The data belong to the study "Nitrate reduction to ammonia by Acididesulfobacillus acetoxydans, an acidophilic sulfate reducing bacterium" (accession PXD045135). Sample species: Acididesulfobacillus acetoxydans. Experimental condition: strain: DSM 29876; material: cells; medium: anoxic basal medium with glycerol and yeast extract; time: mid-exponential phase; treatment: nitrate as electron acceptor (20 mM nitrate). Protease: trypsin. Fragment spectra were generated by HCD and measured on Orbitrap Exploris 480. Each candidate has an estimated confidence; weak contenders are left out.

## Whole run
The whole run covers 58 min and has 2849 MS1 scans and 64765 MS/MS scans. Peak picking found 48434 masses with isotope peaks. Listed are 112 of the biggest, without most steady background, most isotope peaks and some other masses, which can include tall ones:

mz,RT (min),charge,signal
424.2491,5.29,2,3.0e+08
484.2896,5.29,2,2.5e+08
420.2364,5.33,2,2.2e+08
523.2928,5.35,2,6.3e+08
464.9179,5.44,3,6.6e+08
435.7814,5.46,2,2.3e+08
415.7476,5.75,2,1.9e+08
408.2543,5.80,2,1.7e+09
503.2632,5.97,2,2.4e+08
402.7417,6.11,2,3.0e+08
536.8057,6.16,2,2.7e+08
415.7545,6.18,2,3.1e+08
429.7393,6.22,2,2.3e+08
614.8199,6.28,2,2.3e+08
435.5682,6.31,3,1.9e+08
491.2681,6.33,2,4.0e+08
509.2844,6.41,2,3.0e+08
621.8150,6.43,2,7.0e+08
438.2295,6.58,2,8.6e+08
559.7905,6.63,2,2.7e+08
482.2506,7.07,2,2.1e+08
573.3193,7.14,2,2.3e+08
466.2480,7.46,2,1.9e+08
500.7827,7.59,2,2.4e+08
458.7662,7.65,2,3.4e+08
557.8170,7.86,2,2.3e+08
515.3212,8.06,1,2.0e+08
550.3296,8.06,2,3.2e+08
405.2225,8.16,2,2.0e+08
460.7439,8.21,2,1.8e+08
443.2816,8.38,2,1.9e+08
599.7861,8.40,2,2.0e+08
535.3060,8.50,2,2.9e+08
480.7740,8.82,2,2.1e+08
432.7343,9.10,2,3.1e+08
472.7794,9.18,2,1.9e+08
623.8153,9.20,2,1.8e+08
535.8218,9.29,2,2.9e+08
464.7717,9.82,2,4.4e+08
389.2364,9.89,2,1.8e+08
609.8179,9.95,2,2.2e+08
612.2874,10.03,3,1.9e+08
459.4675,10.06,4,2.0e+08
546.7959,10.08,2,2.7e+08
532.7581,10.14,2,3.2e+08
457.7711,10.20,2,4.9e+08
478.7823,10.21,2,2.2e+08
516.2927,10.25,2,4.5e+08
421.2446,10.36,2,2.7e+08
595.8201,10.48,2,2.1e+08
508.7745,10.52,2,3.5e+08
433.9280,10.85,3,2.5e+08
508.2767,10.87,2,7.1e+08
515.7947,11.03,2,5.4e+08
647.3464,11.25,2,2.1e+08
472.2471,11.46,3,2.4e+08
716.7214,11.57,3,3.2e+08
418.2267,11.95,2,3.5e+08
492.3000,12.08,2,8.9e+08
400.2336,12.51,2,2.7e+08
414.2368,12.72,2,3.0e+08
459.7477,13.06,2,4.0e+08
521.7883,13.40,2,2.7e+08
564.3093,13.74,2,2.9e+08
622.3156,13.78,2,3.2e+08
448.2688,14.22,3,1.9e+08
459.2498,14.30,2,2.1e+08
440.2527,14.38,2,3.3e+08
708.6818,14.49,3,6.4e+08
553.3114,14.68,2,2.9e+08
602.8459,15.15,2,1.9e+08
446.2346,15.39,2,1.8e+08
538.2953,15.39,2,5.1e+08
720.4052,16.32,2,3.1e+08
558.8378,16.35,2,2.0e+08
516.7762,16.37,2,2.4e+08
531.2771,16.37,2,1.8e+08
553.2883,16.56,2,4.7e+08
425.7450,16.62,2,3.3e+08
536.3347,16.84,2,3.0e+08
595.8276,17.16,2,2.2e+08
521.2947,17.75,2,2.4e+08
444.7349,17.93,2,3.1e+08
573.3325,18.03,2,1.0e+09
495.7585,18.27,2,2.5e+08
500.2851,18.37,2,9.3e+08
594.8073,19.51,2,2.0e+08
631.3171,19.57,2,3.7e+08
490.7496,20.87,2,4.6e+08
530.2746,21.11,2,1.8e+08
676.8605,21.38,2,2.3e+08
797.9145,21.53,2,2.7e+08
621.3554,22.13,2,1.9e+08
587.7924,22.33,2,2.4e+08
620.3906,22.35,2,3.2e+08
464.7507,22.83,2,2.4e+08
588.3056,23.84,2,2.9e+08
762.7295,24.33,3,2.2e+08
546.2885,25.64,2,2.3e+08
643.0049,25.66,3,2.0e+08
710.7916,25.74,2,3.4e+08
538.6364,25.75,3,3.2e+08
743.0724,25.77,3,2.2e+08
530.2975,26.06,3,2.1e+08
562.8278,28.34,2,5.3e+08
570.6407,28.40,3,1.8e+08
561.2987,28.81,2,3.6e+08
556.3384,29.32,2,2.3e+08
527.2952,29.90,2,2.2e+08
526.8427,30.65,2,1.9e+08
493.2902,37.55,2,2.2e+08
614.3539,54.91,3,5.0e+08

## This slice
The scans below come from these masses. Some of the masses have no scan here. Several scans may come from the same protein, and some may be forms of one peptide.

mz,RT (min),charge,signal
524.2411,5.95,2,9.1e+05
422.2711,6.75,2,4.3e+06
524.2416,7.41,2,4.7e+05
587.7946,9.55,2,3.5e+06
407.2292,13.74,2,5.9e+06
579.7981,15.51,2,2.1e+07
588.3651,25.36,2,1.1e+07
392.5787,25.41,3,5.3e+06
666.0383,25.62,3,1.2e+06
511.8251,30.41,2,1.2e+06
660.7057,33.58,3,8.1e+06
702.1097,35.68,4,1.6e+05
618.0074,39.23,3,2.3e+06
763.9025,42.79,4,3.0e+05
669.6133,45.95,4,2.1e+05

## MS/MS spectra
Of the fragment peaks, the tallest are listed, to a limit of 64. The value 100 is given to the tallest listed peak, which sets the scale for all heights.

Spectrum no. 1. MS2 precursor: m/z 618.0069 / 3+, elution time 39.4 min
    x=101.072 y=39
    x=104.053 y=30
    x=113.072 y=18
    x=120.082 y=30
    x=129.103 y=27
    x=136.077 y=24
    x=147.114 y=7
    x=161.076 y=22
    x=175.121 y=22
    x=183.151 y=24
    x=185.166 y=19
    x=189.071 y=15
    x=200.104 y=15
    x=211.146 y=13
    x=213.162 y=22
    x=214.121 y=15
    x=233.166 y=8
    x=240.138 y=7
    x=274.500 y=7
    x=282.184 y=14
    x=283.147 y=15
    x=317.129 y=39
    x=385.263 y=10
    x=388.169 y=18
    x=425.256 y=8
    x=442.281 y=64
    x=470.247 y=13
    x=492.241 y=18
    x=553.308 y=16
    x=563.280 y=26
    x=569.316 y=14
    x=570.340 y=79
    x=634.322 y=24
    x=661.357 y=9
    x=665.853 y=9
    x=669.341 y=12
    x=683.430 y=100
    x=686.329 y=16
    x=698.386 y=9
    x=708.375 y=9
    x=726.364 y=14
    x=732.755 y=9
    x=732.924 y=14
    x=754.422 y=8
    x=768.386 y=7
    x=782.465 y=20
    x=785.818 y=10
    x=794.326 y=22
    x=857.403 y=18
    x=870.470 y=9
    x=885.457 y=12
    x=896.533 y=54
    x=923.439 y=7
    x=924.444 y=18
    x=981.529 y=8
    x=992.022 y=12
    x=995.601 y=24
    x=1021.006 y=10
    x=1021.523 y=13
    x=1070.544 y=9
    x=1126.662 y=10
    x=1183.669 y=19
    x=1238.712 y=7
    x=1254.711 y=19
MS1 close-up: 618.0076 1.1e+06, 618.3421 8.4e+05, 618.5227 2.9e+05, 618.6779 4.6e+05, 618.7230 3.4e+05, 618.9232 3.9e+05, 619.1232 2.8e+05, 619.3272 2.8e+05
Sequence: GMQAPLAGMVNVLQGPIR
Confidence in the match: 99%
Peak annotations:
175.121	y1
385.263	y3
442.281	y4
570.340	y5
683.430	y6
896.533	y8
995.601	y9
1126.662	y10
1183.669	y11
1254.711	y12
732.924	y14²⁺
189.071	b2
317.129	b3
388.169	b4
669.341	b7
726.364	b8
857.403	b9
425.256	y4-NH3
553.308	y5-NH3
161.076	a2
183.151	internal PL-CO
200.104	internal QA
211.146	internal PL
214.121	internal VN
282.184	internal APL
470.247	internal PLAGM
569.316	internal PLAGMV
101.072	Imm-Q
104.053	Imm-M
Further peaks fit a co-eluting peptide: IVVAYDKTGKPITTHDLEVDGAMAAWMR (5+), giving b2 213.162, y3 492.241, y4 563.280, y5 634.322, b6 661.357

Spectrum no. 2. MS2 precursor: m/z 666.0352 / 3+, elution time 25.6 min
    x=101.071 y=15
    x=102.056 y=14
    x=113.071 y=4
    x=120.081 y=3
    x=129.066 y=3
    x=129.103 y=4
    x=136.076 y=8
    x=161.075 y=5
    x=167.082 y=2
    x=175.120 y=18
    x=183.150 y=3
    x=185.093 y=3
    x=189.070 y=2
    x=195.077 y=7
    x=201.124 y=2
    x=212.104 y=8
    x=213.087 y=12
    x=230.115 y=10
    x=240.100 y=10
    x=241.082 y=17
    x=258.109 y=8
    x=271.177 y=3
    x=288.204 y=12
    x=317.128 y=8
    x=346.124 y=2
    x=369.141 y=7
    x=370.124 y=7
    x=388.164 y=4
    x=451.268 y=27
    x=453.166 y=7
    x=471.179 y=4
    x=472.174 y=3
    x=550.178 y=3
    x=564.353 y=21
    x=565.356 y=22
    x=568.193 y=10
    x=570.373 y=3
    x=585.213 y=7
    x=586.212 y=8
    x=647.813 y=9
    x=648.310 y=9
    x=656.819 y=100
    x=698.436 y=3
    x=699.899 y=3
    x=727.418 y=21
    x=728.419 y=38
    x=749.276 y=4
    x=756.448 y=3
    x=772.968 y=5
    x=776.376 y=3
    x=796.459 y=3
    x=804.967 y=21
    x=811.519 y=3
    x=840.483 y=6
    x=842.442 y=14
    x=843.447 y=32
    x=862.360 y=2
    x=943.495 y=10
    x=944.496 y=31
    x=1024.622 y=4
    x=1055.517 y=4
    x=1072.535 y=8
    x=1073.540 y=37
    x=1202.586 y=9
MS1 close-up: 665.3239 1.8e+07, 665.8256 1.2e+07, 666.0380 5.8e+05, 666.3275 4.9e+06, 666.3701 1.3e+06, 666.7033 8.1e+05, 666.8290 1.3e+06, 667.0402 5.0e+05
Compared with scan 1, this peptide measures about 144.08 Da heavier. Recurring here: that scan's b2, b3 and b4. Shifted by that mass, divided by the ion's charge: that scan's y14²⁺ to 804.967 (y15²⁺ here).
Sequence: GMQAPLAGM[Oxidation]VNVLQGPIRK
Confidence in the match: 90%
Peak annotations:
570.373	y5
698.436	y6
811.519	y7
1024.622	y9
699.899	y13²⁺
756.448	y14²⁺
804.967	y15²⁺
840.483	y16²⁺
189.070	b2
317.128	b3
388.164	b4
129.103	y1-H2O
772.968	y15-CH4SO²⁺
796.459	y15-NH3²⁺
161.075	a2
101.071	Imm-Q
Further peaks fit a co-eluting peptide: QEETDYLYLR (2+), giving y1 175.120, b2 258.109, y2 288.204, y3 451.268, y4 564.353, y5 727.418, y6 842.442, y7 943.495, y8 1072.535

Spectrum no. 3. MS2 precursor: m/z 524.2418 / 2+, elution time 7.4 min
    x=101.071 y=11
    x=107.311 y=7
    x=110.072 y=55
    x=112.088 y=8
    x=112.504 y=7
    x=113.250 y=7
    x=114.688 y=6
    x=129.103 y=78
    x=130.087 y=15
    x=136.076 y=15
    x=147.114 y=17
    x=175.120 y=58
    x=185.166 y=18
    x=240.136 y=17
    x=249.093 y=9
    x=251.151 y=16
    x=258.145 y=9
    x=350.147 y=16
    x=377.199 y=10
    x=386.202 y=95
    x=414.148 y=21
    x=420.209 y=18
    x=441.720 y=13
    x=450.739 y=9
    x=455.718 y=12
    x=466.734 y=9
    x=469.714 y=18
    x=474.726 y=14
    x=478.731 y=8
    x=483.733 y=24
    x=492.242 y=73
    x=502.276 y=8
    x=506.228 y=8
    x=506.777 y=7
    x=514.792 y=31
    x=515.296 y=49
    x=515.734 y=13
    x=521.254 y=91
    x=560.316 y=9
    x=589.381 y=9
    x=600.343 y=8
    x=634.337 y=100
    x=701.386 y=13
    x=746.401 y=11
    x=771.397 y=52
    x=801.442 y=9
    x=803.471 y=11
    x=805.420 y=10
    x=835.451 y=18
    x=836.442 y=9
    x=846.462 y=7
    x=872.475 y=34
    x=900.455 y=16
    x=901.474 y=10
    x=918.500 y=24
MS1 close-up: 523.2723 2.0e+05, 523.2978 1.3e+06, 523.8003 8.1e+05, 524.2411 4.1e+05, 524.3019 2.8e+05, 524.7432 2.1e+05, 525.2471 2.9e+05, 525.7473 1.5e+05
Sequence: M[Oxidation]EHLTMNR
Confidence in the match: 99%
Peak annotations:
175.120	y1
420.209	y3
521.254	y4
634.337	y5
771.397	y6
386.202	y6²⁺
414.148	b3
377.199	y6-H2O²⁺
441.720	y7-H2O²⁺
350.147	b3-CH4SO
249.093	a2
492.242	prec-CH4SO²⁺
515.734	prec-NH3²⁺
251.151	internal HL
110.072	Imm-H
112.088	Imm-R-NH3

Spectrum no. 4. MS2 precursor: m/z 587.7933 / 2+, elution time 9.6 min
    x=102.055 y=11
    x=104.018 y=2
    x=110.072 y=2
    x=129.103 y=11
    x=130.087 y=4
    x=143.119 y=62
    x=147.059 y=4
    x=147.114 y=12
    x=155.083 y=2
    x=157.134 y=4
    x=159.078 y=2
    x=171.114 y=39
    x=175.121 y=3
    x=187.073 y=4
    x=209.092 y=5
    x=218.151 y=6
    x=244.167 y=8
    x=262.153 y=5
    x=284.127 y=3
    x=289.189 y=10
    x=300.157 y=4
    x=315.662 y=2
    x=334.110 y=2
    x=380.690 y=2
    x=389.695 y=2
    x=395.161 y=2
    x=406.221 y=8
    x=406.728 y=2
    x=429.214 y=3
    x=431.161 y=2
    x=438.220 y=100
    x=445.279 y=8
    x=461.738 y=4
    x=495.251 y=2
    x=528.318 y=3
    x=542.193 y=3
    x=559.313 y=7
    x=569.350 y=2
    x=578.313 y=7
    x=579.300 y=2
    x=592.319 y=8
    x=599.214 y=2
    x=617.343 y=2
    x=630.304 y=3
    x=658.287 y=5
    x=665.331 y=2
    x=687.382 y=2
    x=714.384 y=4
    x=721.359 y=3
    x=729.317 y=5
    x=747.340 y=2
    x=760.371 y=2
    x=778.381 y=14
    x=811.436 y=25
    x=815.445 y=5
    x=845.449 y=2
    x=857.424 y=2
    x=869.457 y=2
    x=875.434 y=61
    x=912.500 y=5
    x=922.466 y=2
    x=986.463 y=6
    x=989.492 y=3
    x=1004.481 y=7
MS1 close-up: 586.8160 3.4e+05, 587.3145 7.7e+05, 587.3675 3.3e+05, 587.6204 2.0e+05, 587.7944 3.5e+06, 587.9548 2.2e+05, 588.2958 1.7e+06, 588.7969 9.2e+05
Sequence: GIEPGEM[Oxidation]GVAAK
Confidence in the match: 99%
Peak annotations:
147.114	y1
218.151	y2
289.189	y3
445.279	y5
592.319	y6
721.359	y7
778.381	y8
389.695	y8²⁺
875.434	y9
438.220	y9²⁺
1004.481	y10
171.114	b2
300.157	b3
129.103	y1-H2O
130.087	y1-NH3
528.318	y6-CH4SO
714.384	y8-CH4SO
760.371	y8-H2O
380.690	y8-H2O²⁺
811.436	y9-CH4SO
857.424	y9-H2O
406.221	y9-CH4SO²⁺
429.214	y9-H2O²⁺
986.463	y10-H2O
143.119	a2
155.083	internal PG
159.078	internal GE-CO
187.073	internal GE
284.127	internal EPG
334.110	internal GEM[Oxidation]
431.161	internal PGEM[Oxidation]
102.055	Imm-E

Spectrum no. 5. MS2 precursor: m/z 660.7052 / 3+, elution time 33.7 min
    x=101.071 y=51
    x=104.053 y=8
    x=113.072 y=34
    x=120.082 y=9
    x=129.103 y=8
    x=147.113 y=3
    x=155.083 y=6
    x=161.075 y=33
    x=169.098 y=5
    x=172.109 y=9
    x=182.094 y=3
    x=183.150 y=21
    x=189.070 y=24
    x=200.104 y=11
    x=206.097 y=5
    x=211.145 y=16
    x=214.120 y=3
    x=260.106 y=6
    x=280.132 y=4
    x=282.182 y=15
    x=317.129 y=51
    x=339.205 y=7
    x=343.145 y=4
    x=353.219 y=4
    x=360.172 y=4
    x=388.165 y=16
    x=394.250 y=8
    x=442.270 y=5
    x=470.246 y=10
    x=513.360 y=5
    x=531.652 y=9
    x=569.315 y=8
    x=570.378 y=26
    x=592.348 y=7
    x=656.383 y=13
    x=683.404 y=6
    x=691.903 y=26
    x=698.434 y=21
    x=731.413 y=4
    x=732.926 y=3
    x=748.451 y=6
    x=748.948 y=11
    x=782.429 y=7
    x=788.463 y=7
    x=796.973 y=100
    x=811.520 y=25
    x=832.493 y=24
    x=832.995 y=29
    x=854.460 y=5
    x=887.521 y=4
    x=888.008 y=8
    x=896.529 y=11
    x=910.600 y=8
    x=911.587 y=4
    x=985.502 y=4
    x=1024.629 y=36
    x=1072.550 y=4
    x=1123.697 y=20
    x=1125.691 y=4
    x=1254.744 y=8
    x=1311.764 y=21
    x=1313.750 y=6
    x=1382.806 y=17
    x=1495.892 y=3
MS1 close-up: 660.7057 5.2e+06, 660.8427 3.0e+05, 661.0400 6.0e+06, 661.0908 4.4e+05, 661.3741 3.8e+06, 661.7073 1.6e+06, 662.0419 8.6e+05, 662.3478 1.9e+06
Against scan 2, the neutral mass is about 15.99 Da lighter. Shared peaks include that scan's b2, b3, b4, y5, y6, y7 and y9. Moved by the same mass, divided by the ion's charge: scan 2's y13²⁺ to 691.903, y14²⁺ to 748.451, y15²⁺ to 796.973, y16²⁺ to 832.493.
Sequence: GMQAPLAGMVNVLQGPIRK
Confidence in the match: 99%
Peak annotations:
147.113	y1
513.360	y4
570.378	y5
698.434	y6
811.520	y7
910.600	y8
1024.629	y9
1123.697	y10
1254.744	y11
1311.764	y12
656.383	y12²⁺
1382.806	y13
691.903	y13²⁺
1495.892	y14
748.451	y14²⁺
796.973	y15²⁺
832.493	y16²⁺
896.529	y17²⁺
189.070	b2
317.129	b3
388.165	b4
129.103	y1-H2O
683.404	y13-NH3²⁺
788.463	y15-NH3²⁺
888.008	y17-NH3²⁺
161.075	a2
360.172	a4
155.083	internal GP
169.098	internal AP
172.109	internal QA-CO
183.150	internal PL-CO
200.104	internal QA
211.145	internal PL
214.120	internal VN
260.106	internal MQ
282.182	internal APL
339.205	internal PLAG
353.219	internal APLA
470.246	internal PLAGM
569.315	internal PLAGMV
101.071	Imm-Q
104.053	Imm-M
832.995	y16²⁺ isotope

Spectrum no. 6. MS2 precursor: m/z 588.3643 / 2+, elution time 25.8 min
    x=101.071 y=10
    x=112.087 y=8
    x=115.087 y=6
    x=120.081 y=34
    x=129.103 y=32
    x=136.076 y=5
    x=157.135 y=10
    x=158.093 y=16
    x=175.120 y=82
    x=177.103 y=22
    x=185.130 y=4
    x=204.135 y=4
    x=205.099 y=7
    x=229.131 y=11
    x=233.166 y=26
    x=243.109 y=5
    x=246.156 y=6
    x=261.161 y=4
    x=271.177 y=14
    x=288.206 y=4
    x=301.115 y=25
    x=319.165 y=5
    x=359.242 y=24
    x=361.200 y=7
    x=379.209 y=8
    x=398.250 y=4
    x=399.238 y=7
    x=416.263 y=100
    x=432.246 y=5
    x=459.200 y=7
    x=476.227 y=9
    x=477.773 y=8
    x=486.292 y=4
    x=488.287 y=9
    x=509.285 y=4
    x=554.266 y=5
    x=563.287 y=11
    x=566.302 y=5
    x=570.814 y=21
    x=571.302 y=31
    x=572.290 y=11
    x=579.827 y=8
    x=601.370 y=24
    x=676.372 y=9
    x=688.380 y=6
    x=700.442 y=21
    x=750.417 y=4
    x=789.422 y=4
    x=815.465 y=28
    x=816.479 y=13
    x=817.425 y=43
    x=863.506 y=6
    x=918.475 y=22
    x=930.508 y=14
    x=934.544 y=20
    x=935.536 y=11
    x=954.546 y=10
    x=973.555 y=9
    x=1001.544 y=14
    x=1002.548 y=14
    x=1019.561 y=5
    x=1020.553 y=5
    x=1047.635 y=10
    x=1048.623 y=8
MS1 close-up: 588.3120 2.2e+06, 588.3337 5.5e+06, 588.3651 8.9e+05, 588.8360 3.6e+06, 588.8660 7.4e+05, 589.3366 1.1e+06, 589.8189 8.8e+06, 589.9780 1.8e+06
Sequence: KLAYVLEAIR
Confidence in the match: 99%
Peak annotations:
175.120	y1
288.206	y2
359.242	y3
488.287	y4
601.370	y5
700.442	y6
863.506	y7
934.544	y8
1047.635	y9
158.093	y1-NH3
271.177	y2-NH3
112.087	Imm-R-NH3
136.076	Imm-Y
Further peaks fit a co-eluting peptide: GFRDVLEIAR (2+), giving b2 205.099, y2 246.156, b3 361.200, b4 476.227, b6 688.380, y7 815.465, b7 817.425, b8 930.508, b9 1001.544

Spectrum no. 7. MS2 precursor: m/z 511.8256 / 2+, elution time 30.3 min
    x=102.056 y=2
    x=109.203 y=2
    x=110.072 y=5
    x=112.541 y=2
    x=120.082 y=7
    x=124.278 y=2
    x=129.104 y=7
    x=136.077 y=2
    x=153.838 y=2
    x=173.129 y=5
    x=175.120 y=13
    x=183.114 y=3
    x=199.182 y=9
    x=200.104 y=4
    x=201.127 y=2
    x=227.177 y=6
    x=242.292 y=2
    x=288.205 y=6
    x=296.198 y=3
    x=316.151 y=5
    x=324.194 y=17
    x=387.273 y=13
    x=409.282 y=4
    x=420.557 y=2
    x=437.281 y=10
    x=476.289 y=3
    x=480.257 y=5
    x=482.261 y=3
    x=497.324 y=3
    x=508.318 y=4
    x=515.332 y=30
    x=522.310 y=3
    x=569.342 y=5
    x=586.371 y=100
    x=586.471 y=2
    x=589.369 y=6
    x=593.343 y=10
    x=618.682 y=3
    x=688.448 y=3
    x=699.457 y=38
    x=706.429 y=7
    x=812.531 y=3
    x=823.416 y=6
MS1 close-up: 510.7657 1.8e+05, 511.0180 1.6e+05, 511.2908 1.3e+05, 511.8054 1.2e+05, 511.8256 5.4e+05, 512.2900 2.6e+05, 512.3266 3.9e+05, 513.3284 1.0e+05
Sequence: [Glu->pyro-Glu]-EVLLAQVLR
Confidence in the match: 75%
Peak annotations:
175.120	y1
288.205	y2
387.273	y3
515.332	y4
586.371	y5
699.457	y6
324.194	b3
437.281	b4
508.318	b5
497.324	y4-H2O
569.342	y5-NH3
183.114	a2
296.198	a3
409.282	a4
199.182	internal LL-CO
200.104	internal AQ
227.177	internal LL
102.056	Imm-E

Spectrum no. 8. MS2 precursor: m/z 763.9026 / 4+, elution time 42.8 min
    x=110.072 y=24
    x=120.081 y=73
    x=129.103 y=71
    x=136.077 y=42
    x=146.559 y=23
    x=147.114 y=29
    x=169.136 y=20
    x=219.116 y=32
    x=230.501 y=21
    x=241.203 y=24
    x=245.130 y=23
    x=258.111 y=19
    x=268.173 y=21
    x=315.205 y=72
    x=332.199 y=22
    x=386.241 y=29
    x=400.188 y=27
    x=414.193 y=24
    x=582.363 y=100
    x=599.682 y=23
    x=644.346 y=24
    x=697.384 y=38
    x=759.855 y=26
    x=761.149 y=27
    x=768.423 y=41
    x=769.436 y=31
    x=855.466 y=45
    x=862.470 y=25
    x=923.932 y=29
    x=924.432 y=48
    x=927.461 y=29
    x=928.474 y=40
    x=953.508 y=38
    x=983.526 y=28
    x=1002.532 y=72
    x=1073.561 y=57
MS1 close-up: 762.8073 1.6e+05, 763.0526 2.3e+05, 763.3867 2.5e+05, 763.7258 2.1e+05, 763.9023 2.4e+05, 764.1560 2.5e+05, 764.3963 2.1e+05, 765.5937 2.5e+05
Sequence: AAQEVGVQGLDPFLEGPTAVAFSADPVAPAK
Confidence in the match: 90%
Peak annotations:
147.114	y1
315.205	y3
386.241	y4
582.363	y6
697.384	y7
768.423	y8
855.466	y9
1002.532	y10
1073.561	y11
400.188	b4
953.508	b10
129.103	y1-H2O
219.116	internal AF
245.130	internal PF
258.111	internal QE
120.081	Imm-F

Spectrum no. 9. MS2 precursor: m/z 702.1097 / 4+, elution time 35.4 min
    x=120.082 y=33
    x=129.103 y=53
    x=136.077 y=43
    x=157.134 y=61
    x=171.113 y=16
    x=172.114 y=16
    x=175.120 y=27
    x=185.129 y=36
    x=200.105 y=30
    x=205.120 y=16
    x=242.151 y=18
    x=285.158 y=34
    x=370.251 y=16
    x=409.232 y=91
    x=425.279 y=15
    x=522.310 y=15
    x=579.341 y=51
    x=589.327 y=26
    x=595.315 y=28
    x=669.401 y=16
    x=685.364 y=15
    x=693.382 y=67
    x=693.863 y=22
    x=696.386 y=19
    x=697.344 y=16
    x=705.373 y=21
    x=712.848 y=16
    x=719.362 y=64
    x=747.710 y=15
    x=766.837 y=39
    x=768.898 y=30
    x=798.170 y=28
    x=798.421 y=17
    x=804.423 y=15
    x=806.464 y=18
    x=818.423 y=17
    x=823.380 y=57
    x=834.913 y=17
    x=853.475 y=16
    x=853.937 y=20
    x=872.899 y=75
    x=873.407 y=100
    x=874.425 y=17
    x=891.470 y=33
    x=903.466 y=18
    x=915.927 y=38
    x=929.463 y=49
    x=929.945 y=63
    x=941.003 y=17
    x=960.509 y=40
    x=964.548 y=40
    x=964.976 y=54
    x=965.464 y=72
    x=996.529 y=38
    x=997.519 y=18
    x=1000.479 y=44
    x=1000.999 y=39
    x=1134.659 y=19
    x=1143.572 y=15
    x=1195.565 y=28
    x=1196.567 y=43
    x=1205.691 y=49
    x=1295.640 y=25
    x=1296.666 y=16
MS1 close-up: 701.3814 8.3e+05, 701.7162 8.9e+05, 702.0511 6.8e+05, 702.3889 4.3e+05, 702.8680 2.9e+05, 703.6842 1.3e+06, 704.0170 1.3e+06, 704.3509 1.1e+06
Sequence: WVYRGESDSDAHELVLAALNGLPHR
Confidence in the match: 90%
Peak annotations:
175.120	y1
409.232	y3
205.120	y3²⁺
522.310	y4
579.341	y5
693.382	y6
806.464	y7
766.837	b13²⁺
823.380	b14²⁺
872.899	b15²⁺
964.976	b17²⁺
1000.479	b18²⁺
285.158	internal LNG
136.077	Imm-Y
873.407	b15²⁺ isotope

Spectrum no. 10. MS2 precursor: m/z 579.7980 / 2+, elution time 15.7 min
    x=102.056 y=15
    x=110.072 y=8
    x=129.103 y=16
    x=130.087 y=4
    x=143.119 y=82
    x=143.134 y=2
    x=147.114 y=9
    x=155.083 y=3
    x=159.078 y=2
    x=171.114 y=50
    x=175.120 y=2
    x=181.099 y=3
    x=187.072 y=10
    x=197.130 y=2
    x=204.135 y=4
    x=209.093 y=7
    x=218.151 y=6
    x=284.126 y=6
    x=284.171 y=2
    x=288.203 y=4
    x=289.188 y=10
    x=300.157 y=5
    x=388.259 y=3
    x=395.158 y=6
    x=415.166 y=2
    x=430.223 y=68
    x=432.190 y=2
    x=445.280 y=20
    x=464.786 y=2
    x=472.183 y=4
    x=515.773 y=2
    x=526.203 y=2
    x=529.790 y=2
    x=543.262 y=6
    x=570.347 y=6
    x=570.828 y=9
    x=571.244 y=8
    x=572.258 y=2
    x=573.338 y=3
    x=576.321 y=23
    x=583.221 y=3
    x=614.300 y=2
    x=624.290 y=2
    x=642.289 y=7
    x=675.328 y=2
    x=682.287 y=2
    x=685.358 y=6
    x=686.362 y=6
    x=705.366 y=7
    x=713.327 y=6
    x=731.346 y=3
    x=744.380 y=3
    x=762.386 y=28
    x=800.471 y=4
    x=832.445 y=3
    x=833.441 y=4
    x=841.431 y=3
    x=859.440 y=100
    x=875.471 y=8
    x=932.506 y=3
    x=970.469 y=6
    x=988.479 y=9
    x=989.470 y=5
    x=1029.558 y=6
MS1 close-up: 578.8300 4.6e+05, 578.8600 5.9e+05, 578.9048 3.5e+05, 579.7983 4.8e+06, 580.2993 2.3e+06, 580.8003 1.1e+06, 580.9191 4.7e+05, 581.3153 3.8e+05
Against scan 4, this peptide measures about 15.99 Da lighter. Recurring here: that scan's b2, b3, y1, y2, y3 and y5. Shifted by that mass, divided by the ion's charge: that scan's y6 to 576.321, y7 to 705.366, y8 to 762.386, y9 to 859.440, y9²⁺ to 430.223.
Sequence: GIEPGEMGVAAK
Confidence in the match: 99%
Peak annotations:
147.114	y1
218.151	y2
289.188	y3
388.259	y4
445.280	y5
576.321	y6
705.366	y7
762.386	y8
859.440	y9
430.223	y9²⁺
988.479	y10
171.114	b2
300.157	b3
129.103	y1-H2O
130.087	y1-NH3
744.380	y8-H2O
841.431	y9-H2O
970.469	y10-H2O
143.119	a2
155.083	internal PG
159.078	internal GE-CO
187.072	internal GE
284.126	internal EPG
415.166	internal PGEM
102.056	Imm-E

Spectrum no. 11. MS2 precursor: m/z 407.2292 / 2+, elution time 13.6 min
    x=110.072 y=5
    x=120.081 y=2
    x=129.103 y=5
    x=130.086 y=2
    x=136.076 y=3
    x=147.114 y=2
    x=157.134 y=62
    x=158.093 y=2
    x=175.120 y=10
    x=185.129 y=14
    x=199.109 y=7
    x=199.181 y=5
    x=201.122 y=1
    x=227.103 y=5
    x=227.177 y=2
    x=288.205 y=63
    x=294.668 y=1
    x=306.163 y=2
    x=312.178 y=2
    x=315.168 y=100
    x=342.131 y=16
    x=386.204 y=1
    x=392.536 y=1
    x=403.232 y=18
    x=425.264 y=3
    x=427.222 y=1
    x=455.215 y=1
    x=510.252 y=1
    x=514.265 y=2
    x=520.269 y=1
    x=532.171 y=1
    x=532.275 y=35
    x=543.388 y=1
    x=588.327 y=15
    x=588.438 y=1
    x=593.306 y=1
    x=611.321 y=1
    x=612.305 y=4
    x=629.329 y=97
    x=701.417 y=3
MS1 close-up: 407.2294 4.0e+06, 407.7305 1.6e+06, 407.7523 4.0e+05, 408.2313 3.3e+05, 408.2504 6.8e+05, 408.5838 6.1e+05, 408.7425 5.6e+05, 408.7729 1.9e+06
Sequence: ALPEDIR
Confidence in the match: 99%
Peak annotations:
175.120	y1
288.205	y2
403.232	y3
532.275	y4
629.329	y5
315.168	y5²⁺
185.129	b2
158.093	y1-NH3
386.204	y3-NH3
514.265	y4-H2O
611.321	y5-H2O
612.305	y5-NH3
306.163	y5-H2O²⁺
157.134	a2
199.109	internal PE-CO
227.103	internal PE
342.131	internal PED
455.215	internal LPED

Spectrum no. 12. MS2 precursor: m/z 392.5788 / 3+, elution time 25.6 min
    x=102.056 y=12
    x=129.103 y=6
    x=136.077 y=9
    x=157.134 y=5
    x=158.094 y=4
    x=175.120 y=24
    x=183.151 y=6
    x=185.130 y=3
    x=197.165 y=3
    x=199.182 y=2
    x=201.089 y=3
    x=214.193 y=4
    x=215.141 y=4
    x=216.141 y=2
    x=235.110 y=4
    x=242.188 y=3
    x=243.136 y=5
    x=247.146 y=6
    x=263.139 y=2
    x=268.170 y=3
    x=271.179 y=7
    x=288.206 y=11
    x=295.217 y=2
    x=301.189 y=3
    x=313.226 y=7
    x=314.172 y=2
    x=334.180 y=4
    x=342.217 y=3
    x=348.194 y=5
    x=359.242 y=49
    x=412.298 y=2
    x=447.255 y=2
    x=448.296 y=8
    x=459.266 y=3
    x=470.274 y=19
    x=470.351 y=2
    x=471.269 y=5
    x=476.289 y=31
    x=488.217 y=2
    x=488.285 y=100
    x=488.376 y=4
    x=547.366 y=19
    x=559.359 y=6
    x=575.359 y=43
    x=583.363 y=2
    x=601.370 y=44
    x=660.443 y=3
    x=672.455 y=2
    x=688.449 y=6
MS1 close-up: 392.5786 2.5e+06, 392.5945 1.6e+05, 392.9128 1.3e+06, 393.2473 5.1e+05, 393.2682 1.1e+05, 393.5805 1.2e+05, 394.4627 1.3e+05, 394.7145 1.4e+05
The same neutral mass as scan 6, in a different charge state and at about the same time. Shared peaks include scan 6's y1, y2, y3, y4 and y5.
Sequence: KLAYVLEAIR
Confidence in the match: 99%
Peak annotations:
175.120	y1
288.206	y2
359.242	y3
488.285	y4
601.370	y5
301.189	y5²⁺
242.188	b2
313.226	b3
476.289	b4
575.359	b5
688.449	b6
158.094	y1-NH3
271.179	y2-NH3
342.217	y3-NH3
470.274	y4-H2O
583.363	y5-H2O
295.217	b3-H2O
459.266	b4-NH3
214.193	a2
448.296	a4
547.366	a5
157.134	internal LA-CO
185.130	internal LA
201.089	internal EA
215.141	internal LE-CO
235.110	internal AY
243.136	internal LE
263.139	internal YV
314.172	internal LEA
334.180	internal AYV
348.194	internal LAY
102.056	Imm-E
136.077	Imm-Y

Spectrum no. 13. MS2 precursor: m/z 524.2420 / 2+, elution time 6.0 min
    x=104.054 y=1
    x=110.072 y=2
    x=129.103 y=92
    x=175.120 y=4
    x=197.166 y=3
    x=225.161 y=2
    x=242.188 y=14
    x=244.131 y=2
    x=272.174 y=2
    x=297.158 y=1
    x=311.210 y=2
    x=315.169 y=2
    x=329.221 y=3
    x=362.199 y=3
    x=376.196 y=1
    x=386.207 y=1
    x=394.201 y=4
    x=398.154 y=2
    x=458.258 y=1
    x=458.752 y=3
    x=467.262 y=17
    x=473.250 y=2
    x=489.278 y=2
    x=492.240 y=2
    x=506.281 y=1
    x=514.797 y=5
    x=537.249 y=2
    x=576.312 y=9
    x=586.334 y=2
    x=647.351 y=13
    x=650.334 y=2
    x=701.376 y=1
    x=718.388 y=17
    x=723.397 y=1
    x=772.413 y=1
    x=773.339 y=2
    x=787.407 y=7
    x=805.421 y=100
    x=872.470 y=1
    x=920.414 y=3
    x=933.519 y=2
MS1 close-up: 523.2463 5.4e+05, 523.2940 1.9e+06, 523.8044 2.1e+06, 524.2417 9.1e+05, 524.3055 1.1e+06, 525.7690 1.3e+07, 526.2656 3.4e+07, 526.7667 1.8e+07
Sequence: MEHLTM[Oxidation]NR
Confidence in the match: 90%
Peak annotations:
175.120	y1
537.249	y4
650.334	y5
394.201	y6²⁺
398.154	b3
473.250	y4-CH4SO
586.334	y5-CH4SO
723.397	y6-CH4SO
362.199	y6-CH4SO²⁺
492.240	prec-CH4SO²⁺
104.054	Imm-M
110.072	Imm-H
Further peaks fit a co-eluting peptide: LKSAASLNSR (2+), giving b2 242.188, b3 329.221, y3 376.196, y4 489.278, y5 576.312, y6 647.351, y7 718.388, y8 805.421, y9 933.519

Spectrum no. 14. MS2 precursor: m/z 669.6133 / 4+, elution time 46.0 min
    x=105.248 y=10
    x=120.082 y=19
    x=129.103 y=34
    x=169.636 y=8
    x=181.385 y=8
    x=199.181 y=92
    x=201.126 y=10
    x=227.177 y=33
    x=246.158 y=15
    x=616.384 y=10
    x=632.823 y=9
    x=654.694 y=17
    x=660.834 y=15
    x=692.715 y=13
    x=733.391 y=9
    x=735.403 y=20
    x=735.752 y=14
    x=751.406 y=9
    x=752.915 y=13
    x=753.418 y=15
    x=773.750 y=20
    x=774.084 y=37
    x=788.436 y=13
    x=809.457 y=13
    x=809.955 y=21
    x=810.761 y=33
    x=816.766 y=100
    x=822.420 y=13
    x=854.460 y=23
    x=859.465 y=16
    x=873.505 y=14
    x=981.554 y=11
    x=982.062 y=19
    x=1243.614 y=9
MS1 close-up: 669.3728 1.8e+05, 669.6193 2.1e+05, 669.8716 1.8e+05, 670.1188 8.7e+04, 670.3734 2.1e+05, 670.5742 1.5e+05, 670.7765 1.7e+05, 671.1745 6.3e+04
Sequence: no confident match

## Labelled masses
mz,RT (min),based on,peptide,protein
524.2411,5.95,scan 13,MEHLTM[Oxidation]NR,Uncharacterized protein (A0A8S0W4J8)
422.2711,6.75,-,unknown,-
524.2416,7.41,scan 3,M[Oxidation]EHLTMNR,Uncharacterized protein (A0A8S0W4J8)
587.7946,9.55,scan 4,GIEPGEM[Oxidation]GVAAK,Uncharacterized protein (A0A8S0W4J8)
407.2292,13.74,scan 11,ALPEDIR,Uncharacterized protein (A0A8S0W4J8)
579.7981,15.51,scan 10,GIEPGEMGVAAK,Uncharacterized protein (A0A8S0W4J8)
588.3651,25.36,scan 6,KLAYVLEAIR,rplJ
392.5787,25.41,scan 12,KLAYVLEAIR,rplJ
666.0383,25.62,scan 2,GMQAPLAGM[Oxidation]VNVLQGPIRK,rplJ
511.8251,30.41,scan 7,[Glu->pyro-Glu]-EVLLAQVLR (uncertain),"rplJ, if the peptide is right"
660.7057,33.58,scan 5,GMQAPLAGMVNVLQGPIRK,rplJ
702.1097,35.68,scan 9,WVYRGESDSDAHELVLAALNGLPHR,Uncharacterized protein (A0A8S0W4J8)
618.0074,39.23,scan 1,GMQAPLAGMVNVLQGPIR,rplJ
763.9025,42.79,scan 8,AAQEVGVQGLDPFLEGPTAVAFSADPVAPAK,rplJ
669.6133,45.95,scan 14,unknown,-

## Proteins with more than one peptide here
- Scans 1, 2, 5, 6, 8 and 12: 4 peptides of Large ribosomal subunit protein uL10 (rplJ, A0A8S0WWA0). These scans cover residues 62-92 and 140-167 of its 172 residues. Scan 7 may belong here too.
- Scans 3, 4, 9, 10, 11 and 13: 4 peptides of Uncharacterized protein (DEACI_0353, A0A8S0W4J8). These scans cover residues 81-105, 131-145 and 183-194 of its 250 residues.